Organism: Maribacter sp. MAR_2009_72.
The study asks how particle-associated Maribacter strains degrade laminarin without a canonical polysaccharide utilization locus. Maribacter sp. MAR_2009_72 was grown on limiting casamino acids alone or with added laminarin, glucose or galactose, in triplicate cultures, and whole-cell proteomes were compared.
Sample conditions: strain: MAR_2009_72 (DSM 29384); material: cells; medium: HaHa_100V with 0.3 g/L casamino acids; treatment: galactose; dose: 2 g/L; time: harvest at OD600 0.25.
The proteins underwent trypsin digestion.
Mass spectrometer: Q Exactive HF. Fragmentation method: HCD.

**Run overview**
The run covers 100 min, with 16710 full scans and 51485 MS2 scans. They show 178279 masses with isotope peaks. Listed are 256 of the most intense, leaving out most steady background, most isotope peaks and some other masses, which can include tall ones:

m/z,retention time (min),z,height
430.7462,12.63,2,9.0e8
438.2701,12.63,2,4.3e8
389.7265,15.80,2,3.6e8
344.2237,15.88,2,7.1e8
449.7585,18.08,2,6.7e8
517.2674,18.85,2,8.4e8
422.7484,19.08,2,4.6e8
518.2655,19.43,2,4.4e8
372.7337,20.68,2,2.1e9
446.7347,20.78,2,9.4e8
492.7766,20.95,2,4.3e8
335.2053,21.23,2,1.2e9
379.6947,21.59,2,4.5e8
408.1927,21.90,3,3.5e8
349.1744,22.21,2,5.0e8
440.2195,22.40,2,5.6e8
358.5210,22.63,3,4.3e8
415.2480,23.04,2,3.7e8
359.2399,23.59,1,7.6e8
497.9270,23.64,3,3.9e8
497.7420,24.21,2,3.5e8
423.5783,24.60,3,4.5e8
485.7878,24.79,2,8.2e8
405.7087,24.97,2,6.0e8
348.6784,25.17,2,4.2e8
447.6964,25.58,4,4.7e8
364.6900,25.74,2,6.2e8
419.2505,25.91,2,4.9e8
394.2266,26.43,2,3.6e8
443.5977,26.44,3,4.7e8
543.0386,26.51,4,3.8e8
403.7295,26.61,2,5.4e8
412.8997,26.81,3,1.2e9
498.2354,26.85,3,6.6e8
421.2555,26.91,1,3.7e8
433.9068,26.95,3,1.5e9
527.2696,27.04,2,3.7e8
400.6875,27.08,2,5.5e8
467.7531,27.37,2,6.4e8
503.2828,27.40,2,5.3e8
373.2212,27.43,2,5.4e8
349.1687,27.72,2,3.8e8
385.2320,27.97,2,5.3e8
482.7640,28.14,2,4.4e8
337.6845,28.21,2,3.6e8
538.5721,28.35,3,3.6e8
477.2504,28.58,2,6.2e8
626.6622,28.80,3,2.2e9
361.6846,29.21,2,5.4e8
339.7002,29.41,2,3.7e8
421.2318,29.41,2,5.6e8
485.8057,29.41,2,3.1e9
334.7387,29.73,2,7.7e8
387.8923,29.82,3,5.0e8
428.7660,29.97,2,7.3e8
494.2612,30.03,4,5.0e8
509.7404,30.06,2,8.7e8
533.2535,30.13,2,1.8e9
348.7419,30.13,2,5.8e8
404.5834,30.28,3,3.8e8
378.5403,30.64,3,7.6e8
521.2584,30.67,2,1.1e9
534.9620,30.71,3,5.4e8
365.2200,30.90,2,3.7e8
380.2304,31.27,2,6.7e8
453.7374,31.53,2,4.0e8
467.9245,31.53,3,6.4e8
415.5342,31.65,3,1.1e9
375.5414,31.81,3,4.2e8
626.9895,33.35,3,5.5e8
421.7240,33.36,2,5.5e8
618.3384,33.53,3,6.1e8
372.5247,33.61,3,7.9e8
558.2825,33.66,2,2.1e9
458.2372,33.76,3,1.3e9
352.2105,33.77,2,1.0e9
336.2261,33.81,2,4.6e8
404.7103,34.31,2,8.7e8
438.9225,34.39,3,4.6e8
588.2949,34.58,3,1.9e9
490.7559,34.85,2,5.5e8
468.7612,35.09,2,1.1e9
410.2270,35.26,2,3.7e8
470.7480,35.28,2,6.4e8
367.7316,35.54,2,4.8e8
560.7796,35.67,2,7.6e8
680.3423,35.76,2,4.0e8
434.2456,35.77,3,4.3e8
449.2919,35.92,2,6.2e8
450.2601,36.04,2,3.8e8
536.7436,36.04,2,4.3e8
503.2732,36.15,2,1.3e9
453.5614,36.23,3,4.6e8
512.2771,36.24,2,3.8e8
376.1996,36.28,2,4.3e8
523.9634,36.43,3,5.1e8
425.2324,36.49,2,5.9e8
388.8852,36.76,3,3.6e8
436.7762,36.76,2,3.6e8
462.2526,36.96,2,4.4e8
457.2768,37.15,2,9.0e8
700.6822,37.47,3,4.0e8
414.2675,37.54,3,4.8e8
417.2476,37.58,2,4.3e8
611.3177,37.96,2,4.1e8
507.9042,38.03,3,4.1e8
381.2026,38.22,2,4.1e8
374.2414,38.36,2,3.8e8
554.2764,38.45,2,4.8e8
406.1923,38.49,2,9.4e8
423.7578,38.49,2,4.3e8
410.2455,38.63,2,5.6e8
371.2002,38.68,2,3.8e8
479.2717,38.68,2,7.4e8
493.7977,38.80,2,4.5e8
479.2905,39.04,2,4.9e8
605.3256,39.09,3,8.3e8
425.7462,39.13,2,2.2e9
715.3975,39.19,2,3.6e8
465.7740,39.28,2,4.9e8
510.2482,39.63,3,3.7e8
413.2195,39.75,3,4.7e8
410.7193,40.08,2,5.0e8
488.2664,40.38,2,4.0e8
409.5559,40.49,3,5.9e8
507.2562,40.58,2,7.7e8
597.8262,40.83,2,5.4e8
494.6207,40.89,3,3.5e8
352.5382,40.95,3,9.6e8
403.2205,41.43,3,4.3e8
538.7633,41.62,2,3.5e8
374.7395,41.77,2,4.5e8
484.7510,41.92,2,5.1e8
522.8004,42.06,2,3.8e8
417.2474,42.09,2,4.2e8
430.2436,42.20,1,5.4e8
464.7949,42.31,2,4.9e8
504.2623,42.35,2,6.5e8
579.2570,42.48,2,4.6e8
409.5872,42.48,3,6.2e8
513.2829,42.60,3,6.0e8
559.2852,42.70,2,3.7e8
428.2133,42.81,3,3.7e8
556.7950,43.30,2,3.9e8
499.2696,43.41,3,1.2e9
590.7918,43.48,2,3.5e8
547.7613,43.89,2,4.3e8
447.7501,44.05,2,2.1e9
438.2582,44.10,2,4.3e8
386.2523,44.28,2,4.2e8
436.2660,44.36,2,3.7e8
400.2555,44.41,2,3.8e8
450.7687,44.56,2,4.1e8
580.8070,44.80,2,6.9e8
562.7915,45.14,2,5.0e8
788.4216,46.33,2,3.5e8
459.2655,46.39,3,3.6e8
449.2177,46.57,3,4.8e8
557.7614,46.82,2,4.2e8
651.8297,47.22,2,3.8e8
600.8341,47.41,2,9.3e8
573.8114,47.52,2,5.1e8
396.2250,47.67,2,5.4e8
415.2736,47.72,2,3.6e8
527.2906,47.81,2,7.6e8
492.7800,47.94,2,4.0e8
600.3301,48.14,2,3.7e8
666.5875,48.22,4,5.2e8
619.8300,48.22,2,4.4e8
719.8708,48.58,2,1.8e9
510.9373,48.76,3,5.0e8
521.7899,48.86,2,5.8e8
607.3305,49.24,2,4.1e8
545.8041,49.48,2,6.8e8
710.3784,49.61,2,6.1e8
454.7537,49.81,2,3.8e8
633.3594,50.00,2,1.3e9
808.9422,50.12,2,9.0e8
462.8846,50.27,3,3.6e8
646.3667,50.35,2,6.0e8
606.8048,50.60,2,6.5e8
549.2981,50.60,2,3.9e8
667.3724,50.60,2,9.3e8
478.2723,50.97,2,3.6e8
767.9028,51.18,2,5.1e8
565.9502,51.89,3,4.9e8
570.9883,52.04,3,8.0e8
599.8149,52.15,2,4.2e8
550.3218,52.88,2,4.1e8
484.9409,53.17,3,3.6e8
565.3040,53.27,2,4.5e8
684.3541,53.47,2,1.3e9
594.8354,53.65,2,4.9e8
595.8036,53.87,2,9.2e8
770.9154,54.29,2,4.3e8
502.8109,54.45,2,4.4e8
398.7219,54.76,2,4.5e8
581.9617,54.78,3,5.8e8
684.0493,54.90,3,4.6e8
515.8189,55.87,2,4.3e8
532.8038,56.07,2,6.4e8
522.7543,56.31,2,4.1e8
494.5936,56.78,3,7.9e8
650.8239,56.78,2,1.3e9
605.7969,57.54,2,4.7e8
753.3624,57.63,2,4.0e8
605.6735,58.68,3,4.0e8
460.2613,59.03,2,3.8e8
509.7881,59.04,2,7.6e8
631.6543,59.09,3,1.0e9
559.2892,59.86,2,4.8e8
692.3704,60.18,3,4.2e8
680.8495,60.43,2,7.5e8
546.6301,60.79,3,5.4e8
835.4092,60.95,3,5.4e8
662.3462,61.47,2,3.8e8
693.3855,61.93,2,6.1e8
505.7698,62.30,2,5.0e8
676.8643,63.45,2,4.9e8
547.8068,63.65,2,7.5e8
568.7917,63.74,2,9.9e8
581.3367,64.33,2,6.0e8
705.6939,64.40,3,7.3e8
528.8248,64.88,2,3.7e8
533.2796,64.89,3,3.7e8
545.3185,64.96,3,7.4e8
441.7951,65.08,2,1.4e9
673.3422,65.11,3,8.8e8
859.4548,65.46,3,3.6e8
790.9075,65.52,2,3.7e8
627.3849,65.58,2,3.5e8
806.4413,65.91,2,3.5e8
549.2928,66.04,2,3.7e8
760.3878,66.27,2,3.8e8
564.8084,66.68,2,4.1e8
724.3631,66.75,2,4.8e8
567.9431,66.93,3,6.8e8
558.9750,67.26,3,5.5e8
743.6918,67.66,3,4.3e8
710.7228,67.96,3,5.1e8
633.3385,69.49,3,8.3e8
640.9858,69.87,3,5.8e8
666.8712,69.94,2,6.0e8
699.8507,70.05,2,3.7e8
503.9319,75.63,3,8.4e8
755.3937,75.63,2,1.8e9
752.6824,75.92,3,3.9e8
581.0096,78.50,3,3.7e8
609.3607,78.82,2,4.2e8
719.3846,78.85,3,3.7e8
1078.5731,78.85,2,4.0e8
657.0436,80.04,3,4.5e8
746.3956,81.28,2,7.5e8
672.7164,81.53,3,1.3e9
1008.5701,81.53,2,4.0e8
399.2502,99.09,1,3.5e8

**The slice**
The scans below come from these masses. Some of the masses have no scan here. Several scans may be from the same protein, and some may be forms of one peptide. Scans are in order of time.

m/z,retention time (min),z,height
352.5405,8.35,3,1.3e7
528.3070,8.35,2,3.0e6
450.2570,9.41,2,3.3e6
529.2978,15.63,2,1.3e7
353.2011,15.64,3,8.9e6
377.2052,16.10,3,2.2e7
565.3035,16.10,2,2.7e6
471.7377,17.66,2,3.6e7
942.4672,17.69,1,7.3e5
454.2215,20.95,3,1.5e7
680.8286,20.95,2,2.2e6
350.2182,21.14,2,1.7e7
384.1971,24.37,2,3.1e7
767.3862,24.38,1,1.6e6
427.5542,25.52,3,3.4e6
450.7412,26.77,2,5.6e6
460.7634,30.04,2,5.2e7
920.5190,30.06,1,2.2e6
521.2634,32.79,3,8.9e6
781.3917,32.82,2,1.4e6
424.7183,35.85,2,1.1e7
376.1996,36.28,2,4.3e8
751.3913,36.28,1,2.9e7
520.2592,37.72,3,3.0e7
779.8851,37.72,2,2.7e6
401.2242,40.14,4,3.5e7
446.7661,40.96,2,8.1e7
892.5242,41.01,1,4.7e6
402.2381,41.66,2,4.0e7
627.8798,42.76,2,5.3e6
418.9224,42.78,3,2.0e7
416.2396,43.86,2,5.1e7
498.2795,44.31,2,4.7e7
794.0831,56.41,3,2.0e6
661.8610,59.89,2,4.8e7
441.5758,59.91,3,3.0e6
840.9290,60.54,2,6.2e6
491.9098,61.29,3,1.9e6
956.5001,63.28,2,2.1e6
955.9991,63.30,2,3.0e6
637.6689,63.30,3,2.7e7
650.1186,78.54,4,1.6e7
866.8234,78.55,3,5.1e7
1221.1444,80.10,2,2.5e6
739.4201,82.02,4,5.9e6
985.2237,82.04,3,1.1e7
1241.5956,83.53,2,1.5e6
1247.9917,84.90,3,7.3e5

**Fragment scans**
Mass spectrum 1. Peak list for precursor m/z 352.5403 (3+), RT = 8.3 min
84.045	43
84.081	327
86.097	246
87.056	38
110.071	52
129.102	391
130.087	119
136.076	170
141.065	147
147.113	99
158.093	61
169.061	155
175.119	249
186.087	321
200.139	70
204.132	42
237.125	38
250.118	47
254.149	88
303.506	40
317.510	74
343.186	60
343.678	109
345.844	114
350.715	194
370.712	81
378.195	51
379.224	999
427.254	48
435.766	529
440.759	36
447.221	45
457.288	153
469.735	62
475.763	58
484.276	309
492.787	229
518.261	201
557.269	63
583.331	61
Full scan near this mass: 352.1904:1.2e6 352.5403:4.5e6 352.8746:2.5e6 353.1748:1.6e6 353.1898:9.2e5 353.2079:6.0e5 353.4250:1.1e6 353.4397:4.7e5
Identified fragments: y1 +R at 175.119, y4 +PGK at 457.288, y6++ +SR at 350.715, y7++ +G at 379.224, y8++ +I at 435.766, y9++ +N at 492.787, b2 +AN at 186.087, y7-NH3++ at 370.712, y8-NH3++ at 427.254, y9-NH3++ at 484.276, b2-NH3 at 169.061, a2 at 158.093, imm(K-NH3) at 84.081, imm(L/I) at 86.097, imm(N) at 87.056
Peptide call: ANIGSRPGKR
P(correct): 98%

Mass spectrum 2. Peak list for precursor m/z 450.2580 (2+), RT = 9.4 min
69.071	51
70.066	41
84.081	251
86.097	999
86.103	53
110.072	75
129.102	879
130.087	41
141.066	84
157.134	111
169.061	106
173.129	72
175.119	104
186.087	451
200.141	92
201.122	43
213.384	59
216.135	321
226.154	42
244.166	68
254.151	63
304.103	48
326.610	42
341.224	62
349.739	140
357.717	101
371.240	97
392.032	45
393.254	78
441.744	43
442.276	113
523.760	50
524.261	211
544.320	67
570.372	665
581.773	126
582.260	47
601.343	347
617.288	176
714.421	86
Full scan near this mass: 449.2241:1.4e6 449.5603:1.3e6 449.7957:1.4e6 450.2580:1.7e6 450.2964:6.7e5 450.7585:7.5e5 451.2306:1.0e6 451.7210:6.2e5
Identified fragments: y5 at 544.320, y6 +G at 601.343, y7 +I at 714.421, y7++ at 357.717, b2 +AN at 186.087, y1-H2O at 129.102, y1-NH3 at 130.087, b2-NH3 at 169.061, prec-NH3++ at 441.744, imm(P) at 70.066, imm(K-NH3) at 84.081, imm(L/I) at 86.097
Peptide call: ANIGSRPGK
P(correct): 60%
Could also be: anything else, probability 40%

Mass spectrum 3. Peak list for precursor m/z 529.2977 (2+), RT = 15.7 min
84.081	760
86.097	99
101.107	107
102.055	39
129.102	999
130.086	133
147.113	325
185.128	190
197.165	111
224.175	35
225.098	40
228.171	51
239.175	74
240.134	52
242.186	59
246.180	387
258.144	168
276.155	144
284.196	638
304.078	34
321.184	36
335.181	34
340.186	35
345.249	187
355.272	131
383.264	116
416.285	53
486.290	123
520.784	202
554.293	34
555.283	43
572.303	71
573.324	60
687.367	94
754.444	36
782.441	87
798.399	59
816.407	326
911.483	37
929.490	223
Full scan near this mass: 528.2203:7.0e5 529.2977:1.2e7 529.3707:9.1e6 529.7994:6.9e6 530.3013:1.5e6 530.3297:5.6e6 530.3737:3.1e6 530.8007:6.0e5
Identified fragments: y1 +K at 147.113, y2 +E at 276.155, y4 +PI at 486.290, y5 +S at 573.324, y6 +N at 687.367, y7 +E at 816.407, y8 +I at 929.490, b2 +KI at 242.186, b5 +ENS at 572.303, b6++ +P at 335.181, b7 +I at 782.441, b8 +E at 911.483, y1-H2O at 129.102, y1-NH3 at 130.086, y2-H2O at 258.144, y7-H2O at 798.399, b2-H2O at 224.175, b5-H2O at 554.293, a1 at 101.107, a7 at 754.444, prec-NH3++ at 520.784, internal PIE at 340.186, imm(K-NH3) at 84.081, imm(L/I) at 86.097, imm(E) at 102.055
Peptide call: KIENSPIEK
P(correct): 99%

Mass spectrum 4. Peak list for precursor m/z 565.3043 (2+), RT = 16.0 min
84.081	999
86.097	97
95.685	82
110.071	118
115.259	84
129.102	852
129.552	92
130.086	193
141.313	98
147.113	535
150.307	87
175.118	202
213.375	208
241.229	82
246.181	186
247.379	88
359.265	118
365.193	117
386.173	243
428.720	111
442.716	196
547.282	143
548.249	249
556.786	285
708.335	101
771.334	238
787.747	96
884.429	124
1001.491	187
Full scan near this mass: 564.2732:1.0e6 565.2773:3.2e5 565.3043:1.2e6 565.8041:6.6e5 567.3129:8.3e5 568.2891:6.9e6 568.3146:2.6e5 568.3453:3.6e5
Identified fragments: y1 +K at 147.113, y2 +V at 246.181, y3 +I at 359.265, y8 at 1001.491, b6 at 771.334, b6++ at 386.173, b7 +I at 884.429, b7++ at 442.716, y1-H2O at 129.102, y1-NH3 at 130.086, prec-NH3++ at 556.786, imm(K-NH3) at 84.081, imm(L/I) at 86.097, imm(H) at 110.071
Peptide call: KFENHDIVK
P(correct): 98%

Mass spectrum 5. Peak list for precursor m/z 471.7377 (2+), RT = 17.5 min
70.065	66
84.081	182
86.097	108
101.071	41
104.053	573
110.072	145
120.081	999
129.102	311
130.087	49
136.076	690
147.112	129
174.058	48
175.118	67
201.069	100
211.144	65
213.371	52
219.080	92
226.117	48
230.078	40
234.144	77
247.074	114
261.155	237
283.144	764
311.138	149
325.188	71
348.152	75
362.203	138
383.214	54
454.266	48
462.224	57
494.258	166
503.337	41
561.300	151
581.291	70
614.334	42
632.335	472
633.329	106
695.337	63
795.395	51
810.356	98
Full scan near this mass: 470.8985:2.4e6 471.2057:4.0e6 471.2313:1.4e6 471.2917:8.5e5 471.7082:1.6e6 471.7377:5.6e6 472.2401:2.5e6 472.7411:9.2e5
Identified fragments: y1 +K at 147.112, y2 +N at 261.155, y3 +T at 362.203, y5 +AQ at 561.300, y6 +A at 632.335, y7 +Y at 795.395, b2 +FY at 311.138, y1-H2O at 129.102, y1-NH3 at 130.087, a2 at 283.144, imm(K-NH3) at 84.081, imm(Q) at 101.071, imm(F) at 120.081, imm(Y) at 136.076
Peptide call: FYAAQTNK
P(correct): 99%
Likely also present: MDNSPYSK/2 at m/z 471.21, with y2 at 234.144, b2 at 247.074, y4 at 494.258, y5 at 581.291, y6 at 695.337, y7 at 810.356

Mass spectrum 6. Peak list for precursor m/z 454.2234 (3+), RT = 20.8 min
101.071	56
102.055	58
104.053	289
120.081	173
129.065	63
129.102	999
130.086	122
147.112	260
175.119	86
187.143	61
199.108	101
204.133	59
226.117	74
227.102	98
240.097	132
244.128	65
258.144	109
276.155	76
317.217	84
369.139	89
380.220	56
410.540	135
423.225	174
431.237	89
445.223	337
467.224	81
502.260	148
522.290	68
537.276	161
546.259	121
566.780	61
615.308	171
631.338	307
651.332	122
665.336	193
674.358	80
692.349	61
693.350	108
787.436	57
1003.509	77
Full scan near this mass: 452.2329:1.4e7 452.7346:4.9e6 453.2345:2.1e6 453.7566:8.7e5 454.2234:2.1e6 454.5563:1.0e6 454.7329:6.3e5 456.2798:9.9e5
Identified fragments: y1 +R at 175.119, y4 +QGA at 431.237, y5 +D at 546.259, y6 +K at 674.358, y7 +L at 787.436, y9 +SE at 1003.509, y9++ at 502.260, y10++ +E at 566.780, y11++ +P at 615.308, y11+++ at 410.540, imm(Q) at 101.071, imm(E) at 102.055, imm(M) at 104.053
Peptide call: MPESELKDQGAR
P(correct): 99%

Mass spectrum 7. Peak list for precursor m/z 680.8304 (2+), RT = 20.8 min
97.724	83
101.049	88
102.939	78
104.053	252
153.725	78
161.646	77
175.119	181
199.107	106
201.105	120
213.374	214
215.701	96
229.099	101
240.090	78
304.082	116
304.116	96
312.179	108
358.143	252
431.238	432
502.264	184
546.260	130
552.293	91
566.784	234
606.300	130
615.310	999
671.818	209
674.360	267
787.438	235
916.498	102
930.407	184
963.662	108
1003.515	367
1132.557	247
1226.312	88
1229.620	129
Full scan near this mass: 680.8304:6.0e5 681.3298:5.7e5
Same neutral mass as scan 6, in a different charge state and at about the same time. Recurring here: that scan's y4, y5, y6, y7, y9, y9++, y10++ and y11++.
Identified fragments: y1 +R at 175.119, y4 +QGA at 431.238, y5 +D at 546.260, y6 +K at 674.360, y7 +L at 787.438, y8 +E at 916.498, y9 +S at 1003.515, y9++ at 502.264, y10 +E at 1132.557, y10++ at 566.784, y11 +P at 1229.620, y11++ at 615.310, b2 +MP at 229.099, b3 +E at 358.143, b8 at 930.407, y11-H2O++ at 606.300, a2 at 201.105, prec-H2O++ at 671.818, imm(M) at 104.053
Peptide call: MPESELKDQGAR
P(correct): 99%

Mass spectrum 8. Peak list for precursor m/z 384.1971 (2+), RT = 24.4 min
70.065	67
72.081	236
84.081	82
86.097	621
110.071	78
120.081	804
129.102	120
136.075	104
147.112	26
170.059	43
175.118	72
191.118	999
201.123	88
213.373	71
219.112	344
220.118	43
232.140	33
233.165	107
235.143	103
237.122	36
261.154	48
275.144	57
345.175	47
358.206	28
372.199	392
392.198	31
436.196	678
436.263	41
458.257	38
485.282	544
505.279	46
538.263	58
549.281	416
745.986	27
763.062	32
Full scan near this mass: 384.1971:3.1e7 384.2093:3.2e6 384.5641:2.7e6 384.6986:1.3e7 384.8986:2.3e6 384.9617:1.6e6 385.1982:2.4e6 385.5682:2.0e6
Identified fragments: y1 +R at 175.118, y2 +G at 232.140, y4 +GM(+15.99) at 436.196, y5 +I at 549.281, y5++ at 275.144, b2 +AF at 219.112, y4-CH4SO at 372.199, y5-CH4SO at 485.282, a2 at 191.118, imm(L/I) at 86.097, imm(F) at 120.081, b2 isotope at 220.118
Peptide call: AFIGM(+15.99)GR
P(correct): 98%

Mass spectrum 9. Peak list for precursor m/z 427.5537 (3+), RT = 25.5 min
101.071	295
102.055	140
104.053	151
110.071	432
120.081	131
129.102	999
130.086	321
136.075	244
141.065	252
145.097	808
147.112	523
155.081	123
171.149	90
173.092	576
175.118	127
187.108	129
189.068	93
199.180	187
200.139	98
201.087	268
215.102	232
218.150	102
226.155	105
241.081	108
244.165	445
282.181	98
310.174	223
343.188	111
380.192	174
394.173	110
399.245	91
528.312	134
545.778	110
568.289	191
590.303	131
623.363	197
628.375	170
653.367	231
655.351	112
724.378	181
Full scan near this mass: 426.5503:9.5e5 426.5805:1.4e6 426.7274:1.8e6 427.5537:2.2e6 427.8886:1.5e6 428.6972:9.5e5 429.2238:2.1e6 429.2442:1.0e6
Identified fragments: y1 +K at 147.112, y2 +P at 244.165, y10++ at 590.303, b2 +TA at 173.092, y1-H2O at 129.102, y1-NH3 at 130.086, y2-H2O at 226.155, y9-H2O++ at 545.778, b2-H2O at 155.081, a2 at 145.097, internal IHE at 380.192, imm(E) at 102.055, imm(H) at 110.071
Peptide call: TAEENIHELPK
P(correct): 99%

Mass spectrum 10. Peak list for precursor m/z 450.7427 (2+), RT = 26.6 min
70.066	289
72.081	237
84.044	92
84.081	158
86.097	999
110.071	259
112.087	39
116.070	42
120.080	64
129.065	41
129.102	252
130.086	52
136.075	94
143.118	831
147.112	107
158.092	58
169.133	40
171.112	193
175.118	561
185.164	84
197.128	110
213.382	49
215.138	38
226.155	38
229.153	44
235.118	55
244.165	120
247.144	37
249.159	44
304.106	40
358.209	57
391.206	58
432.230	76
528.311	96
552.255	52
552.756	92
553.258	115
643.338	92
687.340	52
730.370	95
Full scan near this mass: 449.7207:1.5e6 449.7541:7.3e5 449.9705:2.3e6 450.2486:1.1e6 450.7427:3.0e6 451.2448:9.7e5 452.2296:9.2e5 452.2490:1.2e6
Identified fragments: y1 +K at 147.112, y2 +P at 244.165, y3 +N at 358.209, y5 +GL at 528.311, y6 +D at 643.338, y7 +S at 730.370, b2 +GL at 171.112, y1-H2O at 129.102, y1-NH3 at 130.086, y2-H2O at 226.155, a2 at 143.118, imm(P) at 70.066, imm(K-NH3) at 84.081, imm(L/I) at 86.097
Peptide call: GLSDGLNPK
P(correct): 99%

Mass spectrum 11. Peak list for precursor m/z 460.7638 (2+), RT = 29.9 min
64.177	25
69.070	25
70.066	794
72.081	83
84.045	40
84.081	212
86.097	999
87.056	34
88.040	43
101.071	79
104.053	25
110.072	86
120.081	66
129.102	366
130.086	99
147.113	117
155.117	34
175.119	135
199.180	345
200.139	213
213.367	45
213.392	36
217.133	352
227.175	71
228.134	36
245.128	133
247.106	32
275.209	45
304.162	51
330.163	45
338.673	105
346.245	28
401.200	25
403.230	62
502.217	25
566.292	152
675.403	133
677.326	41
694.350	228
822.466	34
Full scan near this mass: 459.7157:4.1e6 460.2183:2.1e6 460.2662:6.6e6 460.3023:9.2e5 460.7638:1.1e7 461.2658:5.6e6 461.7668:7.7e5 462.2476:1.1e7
Identified fragments: y1 +R at 175.119, y2 +E at 304.162, y3 +V at 403.230, y4 +Y at 566.292, y5 +Q at 694.350, b2 +II at 227.175, y5-NH3 at 677.326, y5-H2O++ at 338.673, a2 at 199.180, imm(V) at 72.081, imm(E-H2O) at 84.045, imm(L/I) at 86.097, imm(Q) at 101.071
Peptide call: IIQYVER
P(correct): 99%

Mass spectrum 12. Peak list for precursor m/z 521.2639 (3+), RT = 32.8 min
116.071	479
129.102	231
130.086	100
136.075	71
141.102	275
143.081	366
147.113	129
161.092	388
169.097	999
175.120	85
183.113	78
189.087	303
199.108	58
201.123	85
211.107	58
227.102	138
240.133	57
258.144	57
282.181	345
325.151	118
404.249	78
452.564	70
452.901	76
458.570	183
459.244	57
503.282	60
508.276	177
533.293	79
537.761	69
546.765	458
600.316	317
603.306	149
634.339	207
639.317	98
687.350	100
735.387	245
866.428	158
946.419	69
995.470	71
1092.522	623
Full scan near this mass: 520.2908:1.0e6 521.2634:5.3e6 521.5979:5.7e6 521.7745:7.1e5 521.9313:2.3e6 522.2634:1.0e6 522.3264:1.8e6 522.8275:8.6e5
Identified fragments: y1 +K at 147.113, y3 +KE at 404.249, y4 +E at 533.293, y5 +T at 634.339, y6 +T at 735.387, y7 +M at 866.428, y8 +E at 995.470, y9 +P at 1092.522, y9++ at 546.765, y10++ +L at 603.306, y12++ +PA at 687.350, y12+++ at 458.570, b2 +ST at 189.087, y1-H2O at 129.102, y1-NH3 at 130.086, y9-H2O++ at 537.761, a2 at 161.092, a3 at 258.144, internal PA-CO at 141.102, internal PA at 169.097, internal TP at 199.108, internal PE at 227.102, internal PAL at 282.181, internal PALPE at 508.276, internal PALPEM at 639.317
Peptide call: STPALPEMTTEKEK
P(correct): 99%

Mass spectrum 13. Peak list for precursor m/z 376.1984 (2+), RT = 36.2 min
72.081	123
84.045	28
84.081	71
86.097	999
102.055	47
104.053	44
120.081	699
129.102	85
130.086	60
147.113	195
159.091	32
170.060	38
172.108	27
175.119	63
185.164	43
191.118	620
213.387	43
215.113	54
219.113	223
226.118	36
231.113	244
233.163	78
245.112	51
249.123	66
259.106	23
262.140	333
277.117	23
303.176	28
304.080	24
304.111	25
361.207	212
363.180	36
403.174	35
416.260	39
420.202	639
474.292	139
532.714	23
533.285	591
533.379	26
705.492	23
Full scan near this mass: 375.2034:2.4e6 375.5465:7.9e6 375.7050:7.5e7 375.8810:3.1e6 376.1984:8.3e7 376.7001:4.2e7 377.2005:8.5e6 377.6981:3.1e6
Compared with scan 8, the neutral mass is about 16.00 Da lighter. Recurring here: that scan's b2 and y1. Shifted by that mass: scan 8's y4 to 420.202, y5 to 533.285.
Identified fragments: y1 +R at 175.119, y3 +MG at 363.180, y4 +G at 420.202, y5 +I at 533.285, b2 +AF at 219.113, y2-NH3 at 215.113, y4-NH3 at 403.174, a2 at 191.118, imm(L/I) at 86.097, imm(M) at 104.053, imm(F) at 120.081
Peptide call: AFIGMGR
P(correct): 95%

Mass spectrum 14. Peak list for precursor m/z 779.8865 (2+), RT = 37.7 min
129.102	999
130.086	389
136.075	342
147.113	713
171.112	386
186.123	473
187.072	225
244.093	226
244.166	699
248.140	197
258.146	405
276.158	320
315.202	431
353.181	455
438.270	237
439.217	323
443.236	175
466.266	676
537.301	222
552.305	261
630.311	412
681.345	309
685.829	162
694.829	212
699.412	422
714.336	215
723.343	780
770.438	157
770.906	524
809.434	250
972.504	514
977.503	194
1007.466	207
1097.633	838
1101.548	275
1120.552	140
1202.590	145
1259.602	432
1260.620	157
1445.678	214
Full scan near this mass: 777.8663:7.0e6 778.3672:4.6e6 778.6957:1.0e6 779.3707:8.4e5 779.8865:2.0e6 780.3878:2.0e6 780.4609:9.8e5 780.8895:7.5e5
Identified fragments: y1 +K at 147.113, y2 +E at 276.158, y3 +Y at 439.217, y4 +L at 552.305, y5 +E at 681.345, y6 +K at 809.434, y7 +Y at 972.504, y8 +E at 1101.548, y9 +T at 1202.590, y10 +G at 1259.602, y10++ at 630.311, y11++ +E at 694.829, y12 +G at 1445.678, y12++ at 723.343, b2 +IG at 171.112, b9 at 1007.466, b10 +L at 1120.552, y1-H2O at 129.102, y1-NH3 at 130.086, y2-H2O at 258.146, y11-H2O++ at 685.829, y12-H2O++ at 714.336, internal GE at 187.072, internal GEG at 244.093, imm(Y) at 136.075
Peptide call: IGEGTEYKELYEK
P(correct): 99%

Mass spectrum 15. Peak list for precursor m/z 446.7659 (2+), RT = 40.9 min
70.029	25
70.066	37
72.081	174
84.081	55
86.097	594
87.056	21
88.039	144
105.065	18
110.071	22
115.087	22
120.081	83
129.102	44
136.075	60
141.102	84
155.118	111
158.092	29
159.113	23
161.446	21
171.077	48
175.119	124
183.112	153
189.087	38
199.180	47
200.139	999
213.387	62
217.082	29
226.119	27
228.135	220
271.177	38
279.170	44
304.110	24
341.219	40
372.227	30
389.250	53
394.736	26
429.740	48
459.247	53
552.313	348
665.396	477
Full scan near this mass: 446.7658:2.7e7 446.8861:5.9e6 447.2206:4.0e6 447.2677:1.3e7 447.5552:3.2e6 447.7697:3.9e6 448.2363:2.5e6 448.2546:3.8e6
Identified fragments: y1 +R at 175.119, y3 +TL at 389.250, y4 +Y at 552.313, y5 +I at 665.396, b2 +NI at 228.135, b3 +I at 341.219, y1-NH3 at 158.092, y2-NH3 at 271.177, y3-NH3 at 372.227, a1 at 87.056, a2 at 200.139, imm(L/I) at 86.097, imm(Y) at 136.075
Peptide call: NIIYTLR
P(correct): 90%

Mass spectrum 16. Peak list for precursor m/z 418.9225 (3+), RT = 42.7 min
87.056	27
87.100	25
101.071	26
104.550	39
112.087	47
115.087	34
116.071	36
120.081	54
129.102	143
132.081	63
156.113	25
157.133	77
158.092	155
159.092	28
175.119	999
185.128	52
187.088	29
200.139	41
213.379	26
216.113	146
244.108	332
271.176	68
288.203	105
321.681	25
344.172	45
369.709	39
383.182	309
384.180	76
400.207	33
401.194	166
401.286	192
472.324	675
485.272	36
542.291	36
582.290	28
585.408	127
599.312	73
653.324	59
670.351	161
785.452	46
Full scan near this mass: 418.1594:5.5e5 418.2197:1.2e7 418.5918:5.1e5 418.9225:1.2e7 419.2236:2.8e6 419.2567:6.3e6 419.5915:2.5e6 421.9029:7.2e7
Identified fragments: y1 +R at 175.119, y2 +L at 288.203, y3 +I at 401.286, y4 +A at 472.324, y5 +L at 585.408, b5 at 485.272, b6 +N at 599.312, b7 +A at 670.351, y1-NH3 at 158.092, y2-NH3 at 271.176, b3-H2O++ at 120.081, b6-NH3 at 582.290, b7-NH3 at 653.324, a2 at 101.071, internal AL-CO at 157.133, internal AL at 185.128, internal AK at 200.139, imm(N) at 87.056, imm(R-NH3) at 112.087
Peptide call: GAKVENALAILR
P(correct): 99%

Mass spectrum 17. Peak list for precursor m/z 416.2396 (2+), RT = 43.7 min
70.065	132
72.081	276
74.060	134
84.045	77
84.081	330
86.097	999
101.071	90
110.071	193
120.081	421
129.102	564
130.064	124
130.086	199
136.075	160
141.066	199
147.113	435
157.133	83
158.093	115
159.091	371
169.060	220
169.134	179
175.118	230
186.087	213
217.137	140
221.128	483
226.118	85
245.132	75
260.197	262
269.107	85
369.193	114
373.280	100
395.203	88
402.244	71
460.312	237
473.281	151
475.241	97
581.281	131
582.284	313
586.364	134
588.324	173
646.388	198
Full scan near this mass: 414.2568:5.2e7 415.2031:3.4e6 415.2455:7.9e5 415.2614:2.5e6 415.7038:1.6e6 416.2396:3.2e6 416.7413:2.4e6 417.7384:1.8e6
Identified fragments: y1 +K at 147.113, y2 +L at 260.197, y3 +I at 373.280, y4 +S at 460.312, y5 +W at 646.388, b2 +AN at 186.087, y1-H2O at 129.102, y1-NH3 at 130.086, b2-NH3 at 169.060, a2 at 158.093, imm(K-NH3) at 84.081, imm(L/I) at 86.097, imm(W) at 159.091
Peptide call: ANWSILK
P(correct): 90%

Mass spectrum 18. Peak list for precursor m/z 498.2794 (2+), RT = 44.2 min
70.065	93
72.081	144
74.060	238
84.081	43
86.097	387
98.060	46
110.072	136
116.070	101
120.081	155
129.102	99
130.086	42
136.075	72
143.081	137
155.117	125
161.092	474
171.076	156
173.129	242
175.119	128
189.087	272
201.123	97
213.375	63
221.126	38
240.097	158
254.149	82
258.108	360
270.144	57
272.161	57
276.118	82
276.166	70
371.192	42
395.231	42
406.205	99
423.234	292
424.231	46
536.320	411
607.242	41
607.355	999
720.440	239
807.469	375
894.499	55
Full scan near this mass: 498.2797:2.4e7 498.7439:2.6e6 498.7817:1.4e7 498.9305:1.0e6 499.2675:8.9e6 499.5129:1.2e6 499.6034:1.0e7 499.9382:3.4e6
Identified fragments: y1 +R at 175.119, y2 +T at 276.166, y3 +F at 423.234, y4 +I at 536.320, y5 +A at 607.355, y6 +I at 720.440, y7 +S at 807.469, y8 +S at 894.499, b2 +TS at 189.087, b3 +S at 276.118, y3-NH3 at 406.205, y7-H2O++ at 395.231, b2-H2O at 171.076, b3-H2O at 258.108, b4-H2O at 371.192, a1 at 74.060, a2 at 161.092, internal SI-CO at 173.129, internal SI at 201.123, internal SIA-H2O at 254.149, internal SIA at 272.161, imm(L/I) at 86.097, imm(F) at 120.081
Peptide call: TSSIAIFTR
P(correct): 99%

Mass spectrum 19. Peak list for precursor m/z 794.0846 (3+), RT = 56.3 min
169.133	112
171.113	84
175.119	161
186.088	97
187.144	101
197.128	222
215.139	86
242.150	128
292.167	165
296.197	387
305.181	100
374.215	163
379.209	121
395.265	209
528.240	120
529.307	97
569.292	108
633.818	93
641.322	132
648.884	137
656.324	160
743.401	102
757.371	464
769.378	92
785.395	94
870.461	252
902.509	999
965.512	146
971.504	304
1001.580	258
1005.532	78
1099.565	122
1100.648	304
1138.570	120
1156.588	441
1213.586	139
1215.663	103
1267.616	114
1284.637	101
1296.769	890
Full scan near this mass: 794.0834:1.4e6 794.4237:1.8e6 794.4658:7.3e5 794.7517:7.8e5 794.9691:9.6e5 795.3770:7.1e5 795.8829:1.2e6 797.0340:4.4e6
Identified fragments: y3 +GTK at 305.181, y5 +TY at 569.292, y6 +S at 656.324, y7 +T at 757.371, y8 +I at 870.461, y9 +T at 971.504, y10 +Q at 1099.565, y11 +G at 1156.588, y12 +Q at 1284.637, b2 +VA at 171.113, b5 +NNE at 528.240, b6 +I at 641.322, b7 +Q at 769.378, y11-H2O at 1138.570, y12-NH3 at 1267.616, y12-H2O++ at 633.818, b9-H2O at 965.512
Peptide call: VANNEIQLTIQGQTITSTYGTK
P(correct): 99%
Likely also present: VRGFNSFGNNAPLYVVDGVPTR/3 at m/z 793.75, with y1 at 175.119, y5 at 529.307, y7 at 743.401, y9 at 1005.532, y11 at 1215.663

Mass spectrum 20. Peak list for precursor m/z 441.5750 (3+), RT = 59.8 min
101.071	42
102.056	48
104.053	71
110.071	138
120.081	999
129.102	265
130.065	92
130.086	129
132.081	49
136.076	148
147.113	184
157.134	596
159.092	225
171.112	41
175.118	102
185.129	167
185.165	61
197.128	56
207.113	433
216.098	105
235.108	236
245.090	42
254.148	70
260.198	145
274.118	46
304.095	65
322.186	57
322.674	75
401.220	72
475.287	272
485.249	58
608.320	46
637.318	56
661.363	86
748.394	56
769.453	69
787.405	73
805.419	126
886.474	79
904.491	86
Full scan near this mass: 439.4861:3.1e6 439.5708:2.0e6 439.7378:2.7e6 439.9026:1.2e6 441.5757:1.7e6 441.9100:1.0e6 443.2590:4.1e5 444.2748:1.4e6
Identified fragments: y1 +K at 147.113, y2 +L at 260.198, y4 +SQ at 475.287, y5 +W at 661.363, y6 +S at 748.394, y7 +G at 805.419, y8 +V at 904.491, b2 +AI at 185.129, y1-H2O at 129.102, y1-NH3 at 130.086, y5-H2O++ at 322.186, y5-NH3++ at 322.674, y7-H2O at 787.405, y8-H2O at 886.474, b3-H2O at 254.148, b4-H2O at 401.220, a2 at 157.134, internal SF-CO at 207.113, internal SQ at 216.098, internal SF at 235.108, internal SW at 274.118, imm(Q) at 101.071, imm(F) at 120.081, imm(W) at 159.092
Peptide call: AISFVGSWSQLK
P(correct): 99%

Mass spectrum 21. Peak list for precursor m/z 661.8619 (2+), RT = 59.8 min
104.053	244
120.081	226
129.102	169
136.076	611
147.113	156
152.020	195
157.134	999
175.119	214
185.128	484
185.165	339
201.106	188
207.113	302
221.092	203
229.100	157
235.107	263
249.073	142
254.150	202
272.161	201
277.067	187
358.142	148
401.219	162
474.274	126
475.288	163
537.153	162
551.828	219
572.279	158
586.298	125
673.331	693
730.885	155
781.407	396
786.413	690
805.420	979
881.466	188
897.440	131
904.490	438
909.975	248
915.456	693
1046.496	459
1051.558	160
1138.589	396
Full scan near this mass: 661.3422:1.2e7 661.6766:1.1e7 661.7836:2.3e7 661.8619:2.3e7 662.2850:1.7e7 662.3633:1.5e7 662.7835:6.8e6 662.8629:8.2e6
The same neutral mass as scan 20, at another charge and at about the same time. Shared peaks include that scan's b2, y1, y4, y7 and y8.
Identified fragments: y1 +K at 147.113, y4 +SQL at 475.288, y7 +GSW at 805.420, y8 +V at 904.490, y9 +F at 1051.558, y10 +S at 1138.589, b2 +AI at 185.128, b3 +S at 272.161, y1-H2O at 129.102, b3-H2O at 254.150, b4-H2O at 401.219, b10-NH3 at 1046.496, a2 at 157.134, internal SF-CO at 207.113, internal SF at 235.107, imm(F) at 120.081
Peptide call: AISFVGSWSQLK
P(correct): 99%

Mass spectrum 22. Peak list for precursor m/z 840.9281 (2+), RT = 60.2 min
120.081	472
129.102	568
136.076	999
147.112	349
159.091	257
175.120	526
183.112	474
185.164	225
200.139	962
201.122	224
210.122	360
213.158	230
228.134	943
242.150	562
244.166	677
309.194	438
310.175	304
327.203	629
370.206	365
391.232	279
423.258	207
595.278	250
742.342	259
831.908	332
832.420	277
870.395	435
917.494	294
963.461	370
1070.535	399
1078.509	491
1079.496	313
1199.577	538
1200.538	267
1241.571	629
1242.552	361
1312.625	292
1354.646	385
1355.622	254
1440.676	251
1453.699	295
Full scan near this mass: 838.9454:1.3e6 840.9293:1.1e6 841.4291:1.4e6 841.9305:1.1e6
Identified fragments: y1 +K at 147.112, y2 +P at 244.166, y3 +F at 391.232, y9 at 963.461, y10 +D at 1078.509, y11 +Y at 1241.571, y12 +L at 1354.646, y13 +V at 1453.699, b2 +QV at 228.134, b3 +V at 327.203, y1-H2O at 129.102, b2-H2O at 210.122, b3-H2O at 309.194, b3-NH3 at 310.175, b4-NH3 at 423.258, a2 at 200.139, prec-H2O++ at 831.908, prec-NH3++ at 832.420, internal VL-CO at 185.164, internal VL at 213.158, imm(F) at 120.081, imm(Y) at 136.076
Peptide call: QVVLYDSVEDAAFPK
P(correct): 99%

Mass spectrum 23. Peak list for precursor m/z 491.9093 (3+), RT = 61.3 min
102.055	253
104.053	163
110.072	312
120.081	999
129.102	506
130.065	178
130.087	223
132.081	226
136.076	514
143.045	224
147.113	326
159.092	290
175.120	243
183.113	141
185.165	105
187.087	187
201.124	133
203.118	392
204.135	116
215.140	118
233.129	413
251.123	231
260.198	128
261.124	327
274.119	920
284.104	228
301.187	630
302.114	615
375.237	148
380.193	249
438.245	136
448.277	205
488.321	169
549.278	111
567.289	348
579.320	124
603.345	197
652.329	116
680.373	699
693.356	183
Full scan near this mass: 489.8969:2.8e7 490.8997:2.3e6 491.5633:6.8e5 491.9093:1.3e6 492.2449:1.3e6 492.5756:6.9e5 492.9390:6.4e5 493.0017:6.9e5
Identified fragments: y1 +K at 147.113, y2 +L at 260.198, y4 +ST at 448.277, y5 +M at 579.320, y6 +N at 693.356, y1-H2O at 129.102, y1-NH3 at 130.087, a2 at 251.123, imm(E) at 102.055, imm(M) at 104.053, imm(F) at 120.081, imm(Y) at 136.076
Peptide call: FMPYLENMSTLK
P(correct): 99%

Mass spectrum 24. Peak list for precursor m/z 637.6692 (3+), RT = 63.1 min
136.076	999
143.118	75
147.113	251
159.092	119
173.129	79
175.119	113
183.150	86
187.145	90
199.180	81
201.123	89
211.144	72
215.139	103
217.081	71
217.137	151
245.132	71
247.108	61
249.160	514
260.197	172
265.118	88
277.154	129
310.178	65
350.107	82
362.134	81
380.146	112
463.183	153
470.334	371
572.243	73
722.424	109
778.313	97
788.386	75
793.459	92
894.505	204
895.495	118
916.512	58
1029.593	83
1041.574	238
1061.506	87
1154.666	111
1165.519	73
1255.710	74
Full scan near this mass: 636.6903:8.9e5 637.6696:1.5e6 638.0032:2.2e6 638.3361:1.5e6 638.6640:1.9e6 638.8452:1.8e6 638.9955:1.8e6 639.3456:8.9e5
Identified fragments: y1 +K at 147.113, y2 +L at 260.197, y3++ +I at 187.145, y4 +P at 470.334, y6 +HD at 722.424, y7 +A at 793.459, y8 +T at 894.505, y9 +F at 1041.574, y10 +L at 1154.666, y11 +T at 1255.710, b2 +IY at 277.154, a2 at 249.160, internal PI-CO at 183.150, internal PI at 211.144, internal TL at 215.139, internal TD at 217.081, internal YT-H2O at 247.108, internal YT at 265.118, internal YTD-H2O at 362.134, internal YTD at 380.146, imm(Y) at 136.076
Peptide call: IYTDYTLFTAHDPILK
P(correct): 99%

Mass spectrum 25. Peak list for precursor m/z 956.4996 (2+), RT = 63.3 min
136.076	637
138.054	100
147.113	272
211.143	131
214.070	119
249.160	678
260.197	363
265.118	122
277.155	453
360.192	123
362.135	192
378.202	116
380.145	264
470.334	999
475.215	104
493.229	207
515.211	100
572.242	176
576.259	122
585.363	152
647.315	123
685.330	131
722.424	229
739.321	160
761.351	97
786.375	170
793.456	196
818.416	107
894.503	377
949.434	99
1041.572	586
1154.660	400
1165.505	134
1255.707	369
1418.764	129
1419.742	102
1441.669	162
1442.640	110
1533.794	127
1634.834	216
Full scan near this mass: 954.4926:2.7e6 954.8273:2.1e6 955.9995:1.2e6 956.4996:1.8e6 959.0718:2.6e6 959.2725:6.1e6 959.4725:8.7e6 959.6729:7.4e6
Identified fragments: y1 +K at 147.113, y2 +L at 260.197, y4 +PI at 470.334, y5 +D at 585.363, y6 +H at 722.424, y7 +A at 793.456, y8 +T at 894.503, y9 +F at 1041.572, y10 +L at 1154.660, y11 +T at 1255.707, y12 +Y at 1418.764, y13 +D at 1533.794, y14 +T at 1634.834, b2 +IY at 277.155, b3 +T at 378.202, b4 +D at 493.229, b12 at 1441.669, b3-H2O at 360.192, b4-H2O at 475.215, a2 at 249.160, internal PI at 211.143, internal YT at 265.118, internal YTD-H2O at 362.135, internal YTD at 380.145, imm(Y) at 136.076
Peptide call: IYTDYTLFTAHDPILK as its M+1 isotope
P(correct): 99%

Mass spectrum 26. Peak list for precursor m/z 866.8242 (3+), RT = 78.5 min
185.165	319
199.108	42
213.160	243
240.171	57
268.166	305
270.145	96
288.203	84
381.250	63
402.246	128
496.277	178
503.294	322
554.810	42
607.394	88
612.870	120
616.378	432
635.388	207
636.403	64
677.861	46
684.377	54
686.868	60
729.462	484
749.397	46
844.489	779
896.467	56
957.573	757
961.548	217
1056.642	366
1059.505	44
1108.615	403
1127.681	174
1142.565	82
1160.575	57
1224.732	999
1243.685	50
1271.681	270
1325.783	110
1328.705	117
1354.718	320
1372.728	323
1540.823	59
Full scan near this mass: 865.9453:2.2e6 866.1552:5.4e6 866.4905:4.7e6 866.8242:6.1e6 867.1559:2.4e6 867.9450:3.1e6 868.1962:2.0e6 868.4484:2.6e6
Identified fragments: y2 +LR at 288.203, y3 +N at 402.246, y4 +T at 503.294, y5 +I at 616.378, y6 +I at 729.462, y7 +D at 844.489, y8 +L at 957.573, y9 +V at 1056.642, y10 +A at 1127.681, y11 +P at 1224.732, y11++ at 612.870, y12 +T at 1325.783, b2 +IV at 213.160, b6 at 635.388, b9 +PTQ at 961.548, b10 +F at 1108.615, b10++ at 554.810, b11 +Y at 1271.681, b12 +T at 1372.728, b12++ at 686.868, b14 +PA at 1540.823, b12-H2O at 1354.718, b12-H2O++ at 677.861, a2 at 185.165, a6 at 607.394, a11 at 1243.685, internal PT at 199.108, internal PAV at 268.166, internal TPA at 270.145, internal PAVL at 381.250, internal PAVLD at 496.277
Peptide call: IVLTAHPTQFYTPAVLDIITNLR as its M+2 isotope
P(correct): 99%

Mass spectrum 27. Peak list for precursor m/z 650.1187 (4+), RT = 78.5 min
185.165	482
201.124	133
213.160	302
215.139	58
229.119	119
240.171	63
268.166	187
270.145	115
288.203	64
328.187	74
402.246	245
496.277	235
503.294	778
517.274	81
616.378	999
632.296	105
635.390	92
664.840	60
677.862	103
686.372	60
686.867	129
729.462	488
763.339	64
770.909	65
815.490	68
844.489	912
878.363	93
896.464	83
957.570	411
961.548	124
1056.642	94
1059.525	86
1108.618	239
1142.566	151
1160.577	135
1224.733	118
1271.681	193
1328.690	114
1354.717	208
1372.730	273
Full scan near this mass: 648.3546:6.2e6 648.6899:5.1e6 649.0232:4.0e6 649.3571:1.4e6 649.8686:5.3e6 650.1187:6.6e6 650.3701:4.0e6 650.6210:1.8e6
Identified fragments: y2 +LR at 288.203, y3 +N at 402.246, y4 +T at 503.294, y5 +I at 616.378, y6 +I at 729.462, y7 +D at 844.489, y8 +L at 957.570, y9 +V at 1056.642, y11 +PA at 1224.733, b2 +IV at 213.160, b6 at 635.390, b9 +PTQ at 961.548, b10 +F at 1108.618, b11 +Y at 1271.681, b12 +T at 1372.730, b12++ at 686.867, b14++ +PA at 770.909, b12-H2O at 1354.717, b12-H2O++ at 677.862, a2 at 185.165, internal LD-CO at 201.124, internal LT at 215.139, internal LD at 229.119, internal PAV at 268.166, internal TPA at 270.145, internal VLD at 328.187, internal PAVLD at 496.277
Peptide call: IVLTAHPTQFYTPAVLDIITNLR as its M+1 isotope
P(correct): 99%

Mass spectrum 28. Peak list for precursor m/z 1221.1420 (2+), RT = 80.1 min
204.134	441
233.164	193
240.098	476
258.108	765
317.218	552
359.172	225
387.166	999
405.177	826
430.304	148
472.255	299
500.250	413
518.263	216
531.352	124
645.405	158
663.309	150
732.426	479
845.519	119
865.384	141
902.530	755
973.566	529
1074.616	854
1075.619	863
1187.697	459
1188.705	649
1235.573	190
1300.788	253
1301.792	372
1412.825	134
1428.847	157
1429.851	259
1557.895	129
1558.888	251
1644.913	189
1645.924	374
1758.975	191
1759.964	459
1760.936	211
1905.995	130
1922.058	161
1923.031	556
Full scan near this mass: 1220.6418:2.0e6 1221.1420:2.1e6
Identified fragments: y2 +GK at 204.134, y3 +L at 317.218, y4 +I at 430.304, y5 +T at 531.352, y7 +SN at 732.426, y8 +L at 845.519, y9 +G at 902.530, y10 +A at 973.566, y11 +T at 1074.616, y12 +L at 1187.697, y13 +L at 1300.788, y14 +Q at 1428.847, y15 +E at 1557.895, y16 +S at 1644.913, y17 +N(+0.98) at 1759.964, y18 +Y at 1923.031, b2 +EQ at 258.108, b3 +F at 405.177, b4 +I at 518.263, y18-NH3 at 1905.995, b2-H2O at 240.098, b3-H2O at 387.166, b4-H2O at 500.250, b5-H2O at 663.309, b7-H2O at 865.384, b10-H2O at 1235.573, y11 isotope at 1075.619, y12 isotope at 1188.705, y13 isotope at 1301.792, y14 isotope at 1429.851, y15 isotope at 1558.888, y16 isotope at 1645.924
Peptide call: EQFIYN(+0.98)SEQLLTAGLSNTILGK as its M+1 isotope
P(correct): 55%
Could also be: EQFIYNSEQLLTAGLSNTILGK as its M+2 isotope, probability 30%; anything else, probability 15%

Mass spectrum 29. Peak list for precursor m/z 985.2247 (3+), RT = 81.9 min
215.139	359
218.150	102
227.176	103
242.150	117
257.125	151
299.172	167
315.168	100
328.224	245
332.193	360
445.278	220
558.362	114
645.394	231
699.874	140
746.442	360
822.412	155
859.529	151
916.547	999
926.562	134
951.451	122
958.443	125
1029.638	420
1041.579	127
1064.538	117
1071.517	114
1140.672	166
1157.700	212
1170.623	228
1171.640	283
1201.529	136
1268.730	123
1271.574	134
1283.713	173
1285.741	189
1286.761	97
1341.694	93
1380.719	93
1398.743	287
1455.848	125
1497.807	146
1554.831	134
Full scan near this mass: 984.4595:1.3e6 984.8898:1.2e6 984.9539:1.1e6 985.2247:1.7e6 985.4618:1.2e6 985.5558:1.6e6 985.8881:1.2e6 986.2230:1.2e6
Identified fragments: y2 +AK at 218.150, y3 +N at 332.193, y4 +I at 445.278, y5 +L at 558.362, y6 +S at 645.394, y7 +T at 746.442, y8 +L at 859.529, y9 +G at 916.547, y10 +L at 1029.638, y11 +Q at 1157.700, y12 +Q at 1285.741, y14 +GL at 1455.848, b2 +TL at 215.139, b3 +I at 328.224, b8 at 926.562, b9 +D at 1041.579, b10 +E at 1170.623, b11 +I at 1283.713, b12 +D at 1398.743, b12++ at 699.874, b13 +V at 1497.807, b14 +G at 1554.831, y3-NH3 at 315.168, y11-NH3 at 1140.672, y12-NH3 at 1268.730, b12-H2O at 1380.719, internal LI at 227.176, internal LQ at 242.150, internal QQ at 257.125, internal GLQ at 299.172
Peptide call: TLILEDKIDEIDVGLQQLGLTSLINAK as its M+1 isotope
P(correct): 99%

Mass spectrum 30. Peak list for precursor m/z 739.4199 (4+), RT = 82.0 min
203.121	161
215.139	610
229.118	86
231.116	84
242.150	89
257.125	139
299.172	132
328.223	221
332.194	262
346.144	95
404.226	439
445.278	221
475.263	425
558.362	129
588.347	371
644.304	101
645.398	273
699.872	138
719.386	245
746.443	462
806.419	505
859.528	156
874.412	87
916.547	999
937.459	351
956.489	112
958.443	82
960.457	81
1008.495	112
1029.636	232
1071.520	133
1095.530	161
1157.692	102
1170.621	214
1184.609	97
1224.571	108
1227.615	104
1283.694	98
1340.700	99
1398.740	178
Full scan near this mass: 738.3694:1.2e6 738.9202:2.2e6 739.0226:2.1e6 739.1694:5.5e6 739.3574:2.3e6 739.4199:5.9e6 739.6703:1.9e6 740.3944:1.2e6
Identified fragments: y3 +NAK at 332.194, y4 +I at 445.278, y5 +L at 558.362, y6 +S at 645.398, y7 +T at 746.443, y8 +L at 859.528, y9 +G at 916.547, y10 +L at 1029.636, y11 +Q at 1157.692, b2 +TL at 215.139, b3 +I at 328.223, b10 at 1170.621, b12 +ID at 1398.740, b12++ at 699.872, internal ID at 229.118, internal LQ at 242.150, internal QQ at 257.125, internal GLQ at 299.172
Peptide call: TLILEDKIDEIDVGLQQLGLTSLINAK as its M+2 isotope
P(correct): 98%

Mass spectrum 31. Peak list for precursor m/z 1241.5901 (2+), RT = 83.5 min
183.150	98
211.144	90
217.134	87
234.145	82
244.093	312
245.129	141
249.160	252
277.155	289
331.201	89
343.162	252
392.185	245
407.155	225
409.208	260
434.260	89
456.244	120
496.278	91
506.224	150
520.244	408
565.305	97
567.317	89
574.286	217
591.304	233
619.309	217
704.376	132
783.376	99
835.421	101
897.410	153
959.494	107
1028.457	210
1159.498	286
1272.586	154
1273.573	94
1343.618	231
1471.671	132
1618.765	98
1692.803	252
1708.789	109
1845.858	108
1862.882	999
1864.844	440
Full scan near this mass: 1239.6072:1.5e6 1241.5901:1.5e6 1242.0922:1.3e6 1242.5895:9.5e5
Identified fragments: y2 +SK at 234.145, y4 +SL at 434.260, y5 +M at 565.305, y7 +SM at 783.376, y8 +N at 897.410, y9 +M at 1028.457, y10 +M at 1159.498, y11 +L at 1272.586, y12 +A at 1343.618, y13 +Q at 1471.671, y14 +F at 1618.765, y16 +PF at 1862.882, b2 +LY at 277.155, b3 +D at 392.185, b4 +Q at 520.244, b5 +V at 619.309, y16-NH3 at 1845.858, a2 at 249.160, internal PF-CO at 217.134, internal DQ at 244.093, internal PF at 245.129, internal DQV at 343.162, internal YDQ at 407.155, internal YDQV at 506.224, internal PFFQAL at 704.376
Peptide call: LYDQVPFFQALMMNSMMSLSK as its M+1 isotope
P(correct): 90%

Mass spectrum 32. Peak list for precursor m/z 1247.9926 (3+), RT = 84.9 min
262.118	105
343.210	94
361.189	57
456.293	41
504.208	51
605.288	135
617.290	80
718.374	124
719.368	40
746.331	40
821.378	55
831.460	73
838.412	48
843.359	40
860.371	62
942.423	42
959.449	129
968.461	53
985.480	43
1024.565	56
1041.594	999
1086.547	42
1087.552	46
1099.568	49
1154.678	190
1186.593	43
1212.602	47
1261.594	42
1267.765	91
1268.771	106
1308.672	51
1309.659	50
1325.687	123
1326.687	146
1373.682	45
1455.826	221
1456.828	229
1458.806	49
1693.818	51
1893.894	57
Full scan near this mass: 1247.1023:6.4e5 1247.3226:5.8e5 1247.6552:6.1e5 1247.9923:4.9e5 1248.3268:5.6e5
Identified fragments: y5 at 605.288, y6 +L at 718.374, y7 +L at 831.460, y9 +PL at 1041.594, y10 +I at 1154.678, y11 +L at 1267.765, y13 +GM at 1455.826, b2 +FN at 262.118, b3 +V at 361.189, b7 at 838.412, b8 +F at 985.480, b10 +LN at 1212.602, b11 +L at 1325.687, y9-NH3 at 1024.565, b7-NH3 at 821.378, b8-NH3 at 968.461, b11-NH3 at 1308.672, internal PYEN at 504.208, internal PYENI at 617.290, y11 isotope at 1268.771, b11 isotope at 1326.687, y13 isotope at 1456.828
Peptide call: FNVYNSLFLNLPYENIENVGMLIPLLLNQSEK as its M+3 isotope
P(correct): 80%
Could also be: anything else, probability 20%

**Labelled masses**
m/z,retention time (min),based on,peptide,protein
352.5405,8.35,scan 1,ANIGSRPGKR,Phosphoenolpyruvate carboxylase (A0A1H4J8S8)
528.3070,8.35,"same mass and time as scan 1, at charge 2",ANIGSRPGKR,Phosphoenolpyruvate carboxylase (A0A1H4J8S8)
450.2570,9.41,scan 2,ANIGSRPGK (uncertain),"Phosphoenolpyruvate carboxylase (A0A1H4J8S8), if the peptide is right"
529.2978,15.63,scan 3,KIENSPIEK,-
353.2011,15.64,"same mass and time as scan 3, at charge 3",KIENSPIEK,-
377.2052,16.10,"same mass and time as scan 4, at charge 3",KFENHDIVK,a variant or close relative of Phosphoenolpyruvate carboxylase (A0A1H4J8S8)
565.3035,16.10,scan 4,KFENHDIVK,a variant or close relative of Phosphoenolpyruvate carboxylase (A0A1H4J8S8)
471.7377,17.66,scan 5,FYAAQTNK,Phosphoenolpyruvate carboxylase (A0A1H4J8S8)
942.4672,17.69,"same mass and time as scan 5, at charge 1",FYAAQTNK,Phosphoenolpyruvate carboxylase (A0A1H4J8S8)
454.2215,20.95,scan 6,MPESELKDQGAR,-
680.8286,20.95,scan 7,MPESELKDQGAR,-
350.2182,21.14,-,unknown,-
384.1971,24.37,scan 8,AFIGM(+15.99)GR,-
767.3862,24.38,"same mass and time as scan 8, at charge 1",AFIGM(+15.99)GR,-
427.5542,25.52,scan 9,TAEENIHELPK,-
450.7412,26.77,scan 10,GLSDGLNPK,Phosphoenolpyruvate carboxylase (A0A1H4J8S8)
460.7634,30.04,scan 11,IIQYVER,Phosphoenolpyruvate carboxylase (A0A1H4J8S8)
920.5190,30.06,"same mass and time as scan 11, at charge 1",IIQYVER,Phosphoenolpyruvate carboxylase (A0A1H4J8S8)
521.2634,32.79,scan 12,STPALPEMTTEKEK,-
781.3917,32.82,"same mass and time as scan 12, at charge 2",STPALPEMTTEKEK,-
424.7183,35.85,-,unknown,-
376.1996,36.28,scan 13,AFIGMGR,-
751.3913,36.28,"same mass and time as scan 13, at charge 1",AFIGMGR,-
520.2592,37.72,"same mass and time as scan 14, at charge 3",IGEGTEYKELYEK,Phosphoenolpyruvate carboxylase (A0A1H4J8S8)
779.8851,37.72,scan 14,IGEGTEYKELYEK,Phosphoenolpyruvate carboxylase (A0A1H4J8S8)
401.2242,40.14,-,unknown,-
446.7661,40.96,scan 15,NIIYTLR,Phosphoenolpyruvate carboxylase (A0A1H4J8S8)
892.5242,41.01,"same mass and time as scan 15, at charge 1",NIIYTLR,Phosphoenolpyruvate carboxylase (A0A1H4J8S8)
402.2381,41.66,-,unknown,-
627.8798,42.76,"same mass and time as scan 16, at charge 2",GAKVENALAILR,-
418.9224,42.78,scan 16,GAKVENALAILR,-
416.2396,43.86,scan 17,ANWSILK,Phosphoenolpyruvate carboxylase (A0A1H4J8S8)
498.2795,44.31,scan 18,TSSIAIFTR,-
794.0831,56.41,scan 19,VANNEIQLTIQGQTITSTYGTK,Phosphoenolpyruvate carboxylase (A0A1H4J8S8)
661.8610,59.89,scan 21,AISFVGSWSQLK,Phosphoenolpyruvate carboxylase (A0A1H4J8S8)
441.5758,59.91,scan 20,AISFVGSWSQLK,Phosphoenolpyruvate carboxylase (A0A1H4J8S8)
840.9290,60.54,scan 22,QVVLYDSVEDAAFPK,Phosphoenolpyruvate carboxylase (A0A1H4J8S8)
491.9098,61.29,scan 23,FMPYLENMSTLK,Phosphoenolpyruvate carboxylase (A0A1H4J8S8)
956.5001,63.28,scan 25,IYTDYTLFTAHDPILK as its M+1 isotope,-
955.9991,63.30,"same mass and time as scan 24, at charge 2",IYTDYTLFTAHDPILK,-
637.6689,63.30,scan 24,IYTDYTLFTAHDPILK,-
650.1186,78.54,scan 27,IVLTAHPTQFYTPAVLDIITNLR as its M+1 isotope,Phosphoenolpyruvate carboxylase (A0A1H4J8S8)
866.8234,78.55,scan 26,IVLTAHPTQFYTPAVLDIITNLR as its M+2 isotope,Phosphoenolpyruvate carboxylase (A0A1H4J8S8)
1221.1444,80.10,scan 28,EQFIYN(+0.98)SEQLLTAGLSNTILGK as its M+1 isotope (uncertain),Phosphoenolpyruvate carboxylase (A0A1H4J8S8)
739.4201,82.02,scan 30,TLILEDKIDEIDVGLQQLGLTSLINAK as its M+2 isotope,Phosphoenolpyruvate carboxylase (A0A1H4J8S8)
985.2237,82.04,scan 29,TLILEDKIDEIDVGLQQLGLTSLINAK as its M+1 isotope,Phosphoenolpyruvate carboxylase (A0A1H4J8S8)
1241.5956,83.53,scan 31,LYDQVPFFQALMMNSMMSLSK as its M+1 isotope,-
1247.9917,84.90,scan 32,FNVYNSLFLNLPYENIENVGMLIPLLLNQSEK as its M+3 isotope (uncertain),"Phosphoenolpyruvate carboxylase (A0A1H4J8S8), if the peptide is right"

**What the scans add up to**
- Scans 1, 4, 5, 10, 11, 14, 15, 17, 19, 20, 21, 22, 23, 26, 27, 28, 29 and 30: 15 peptides of Phosphoenolpyruvate carboxylase (SAMN05192540_0219, A0A1H4J8S8, Maribacter dokdonensis) or of its close relatives. Scans 2 and 32 may belong here too.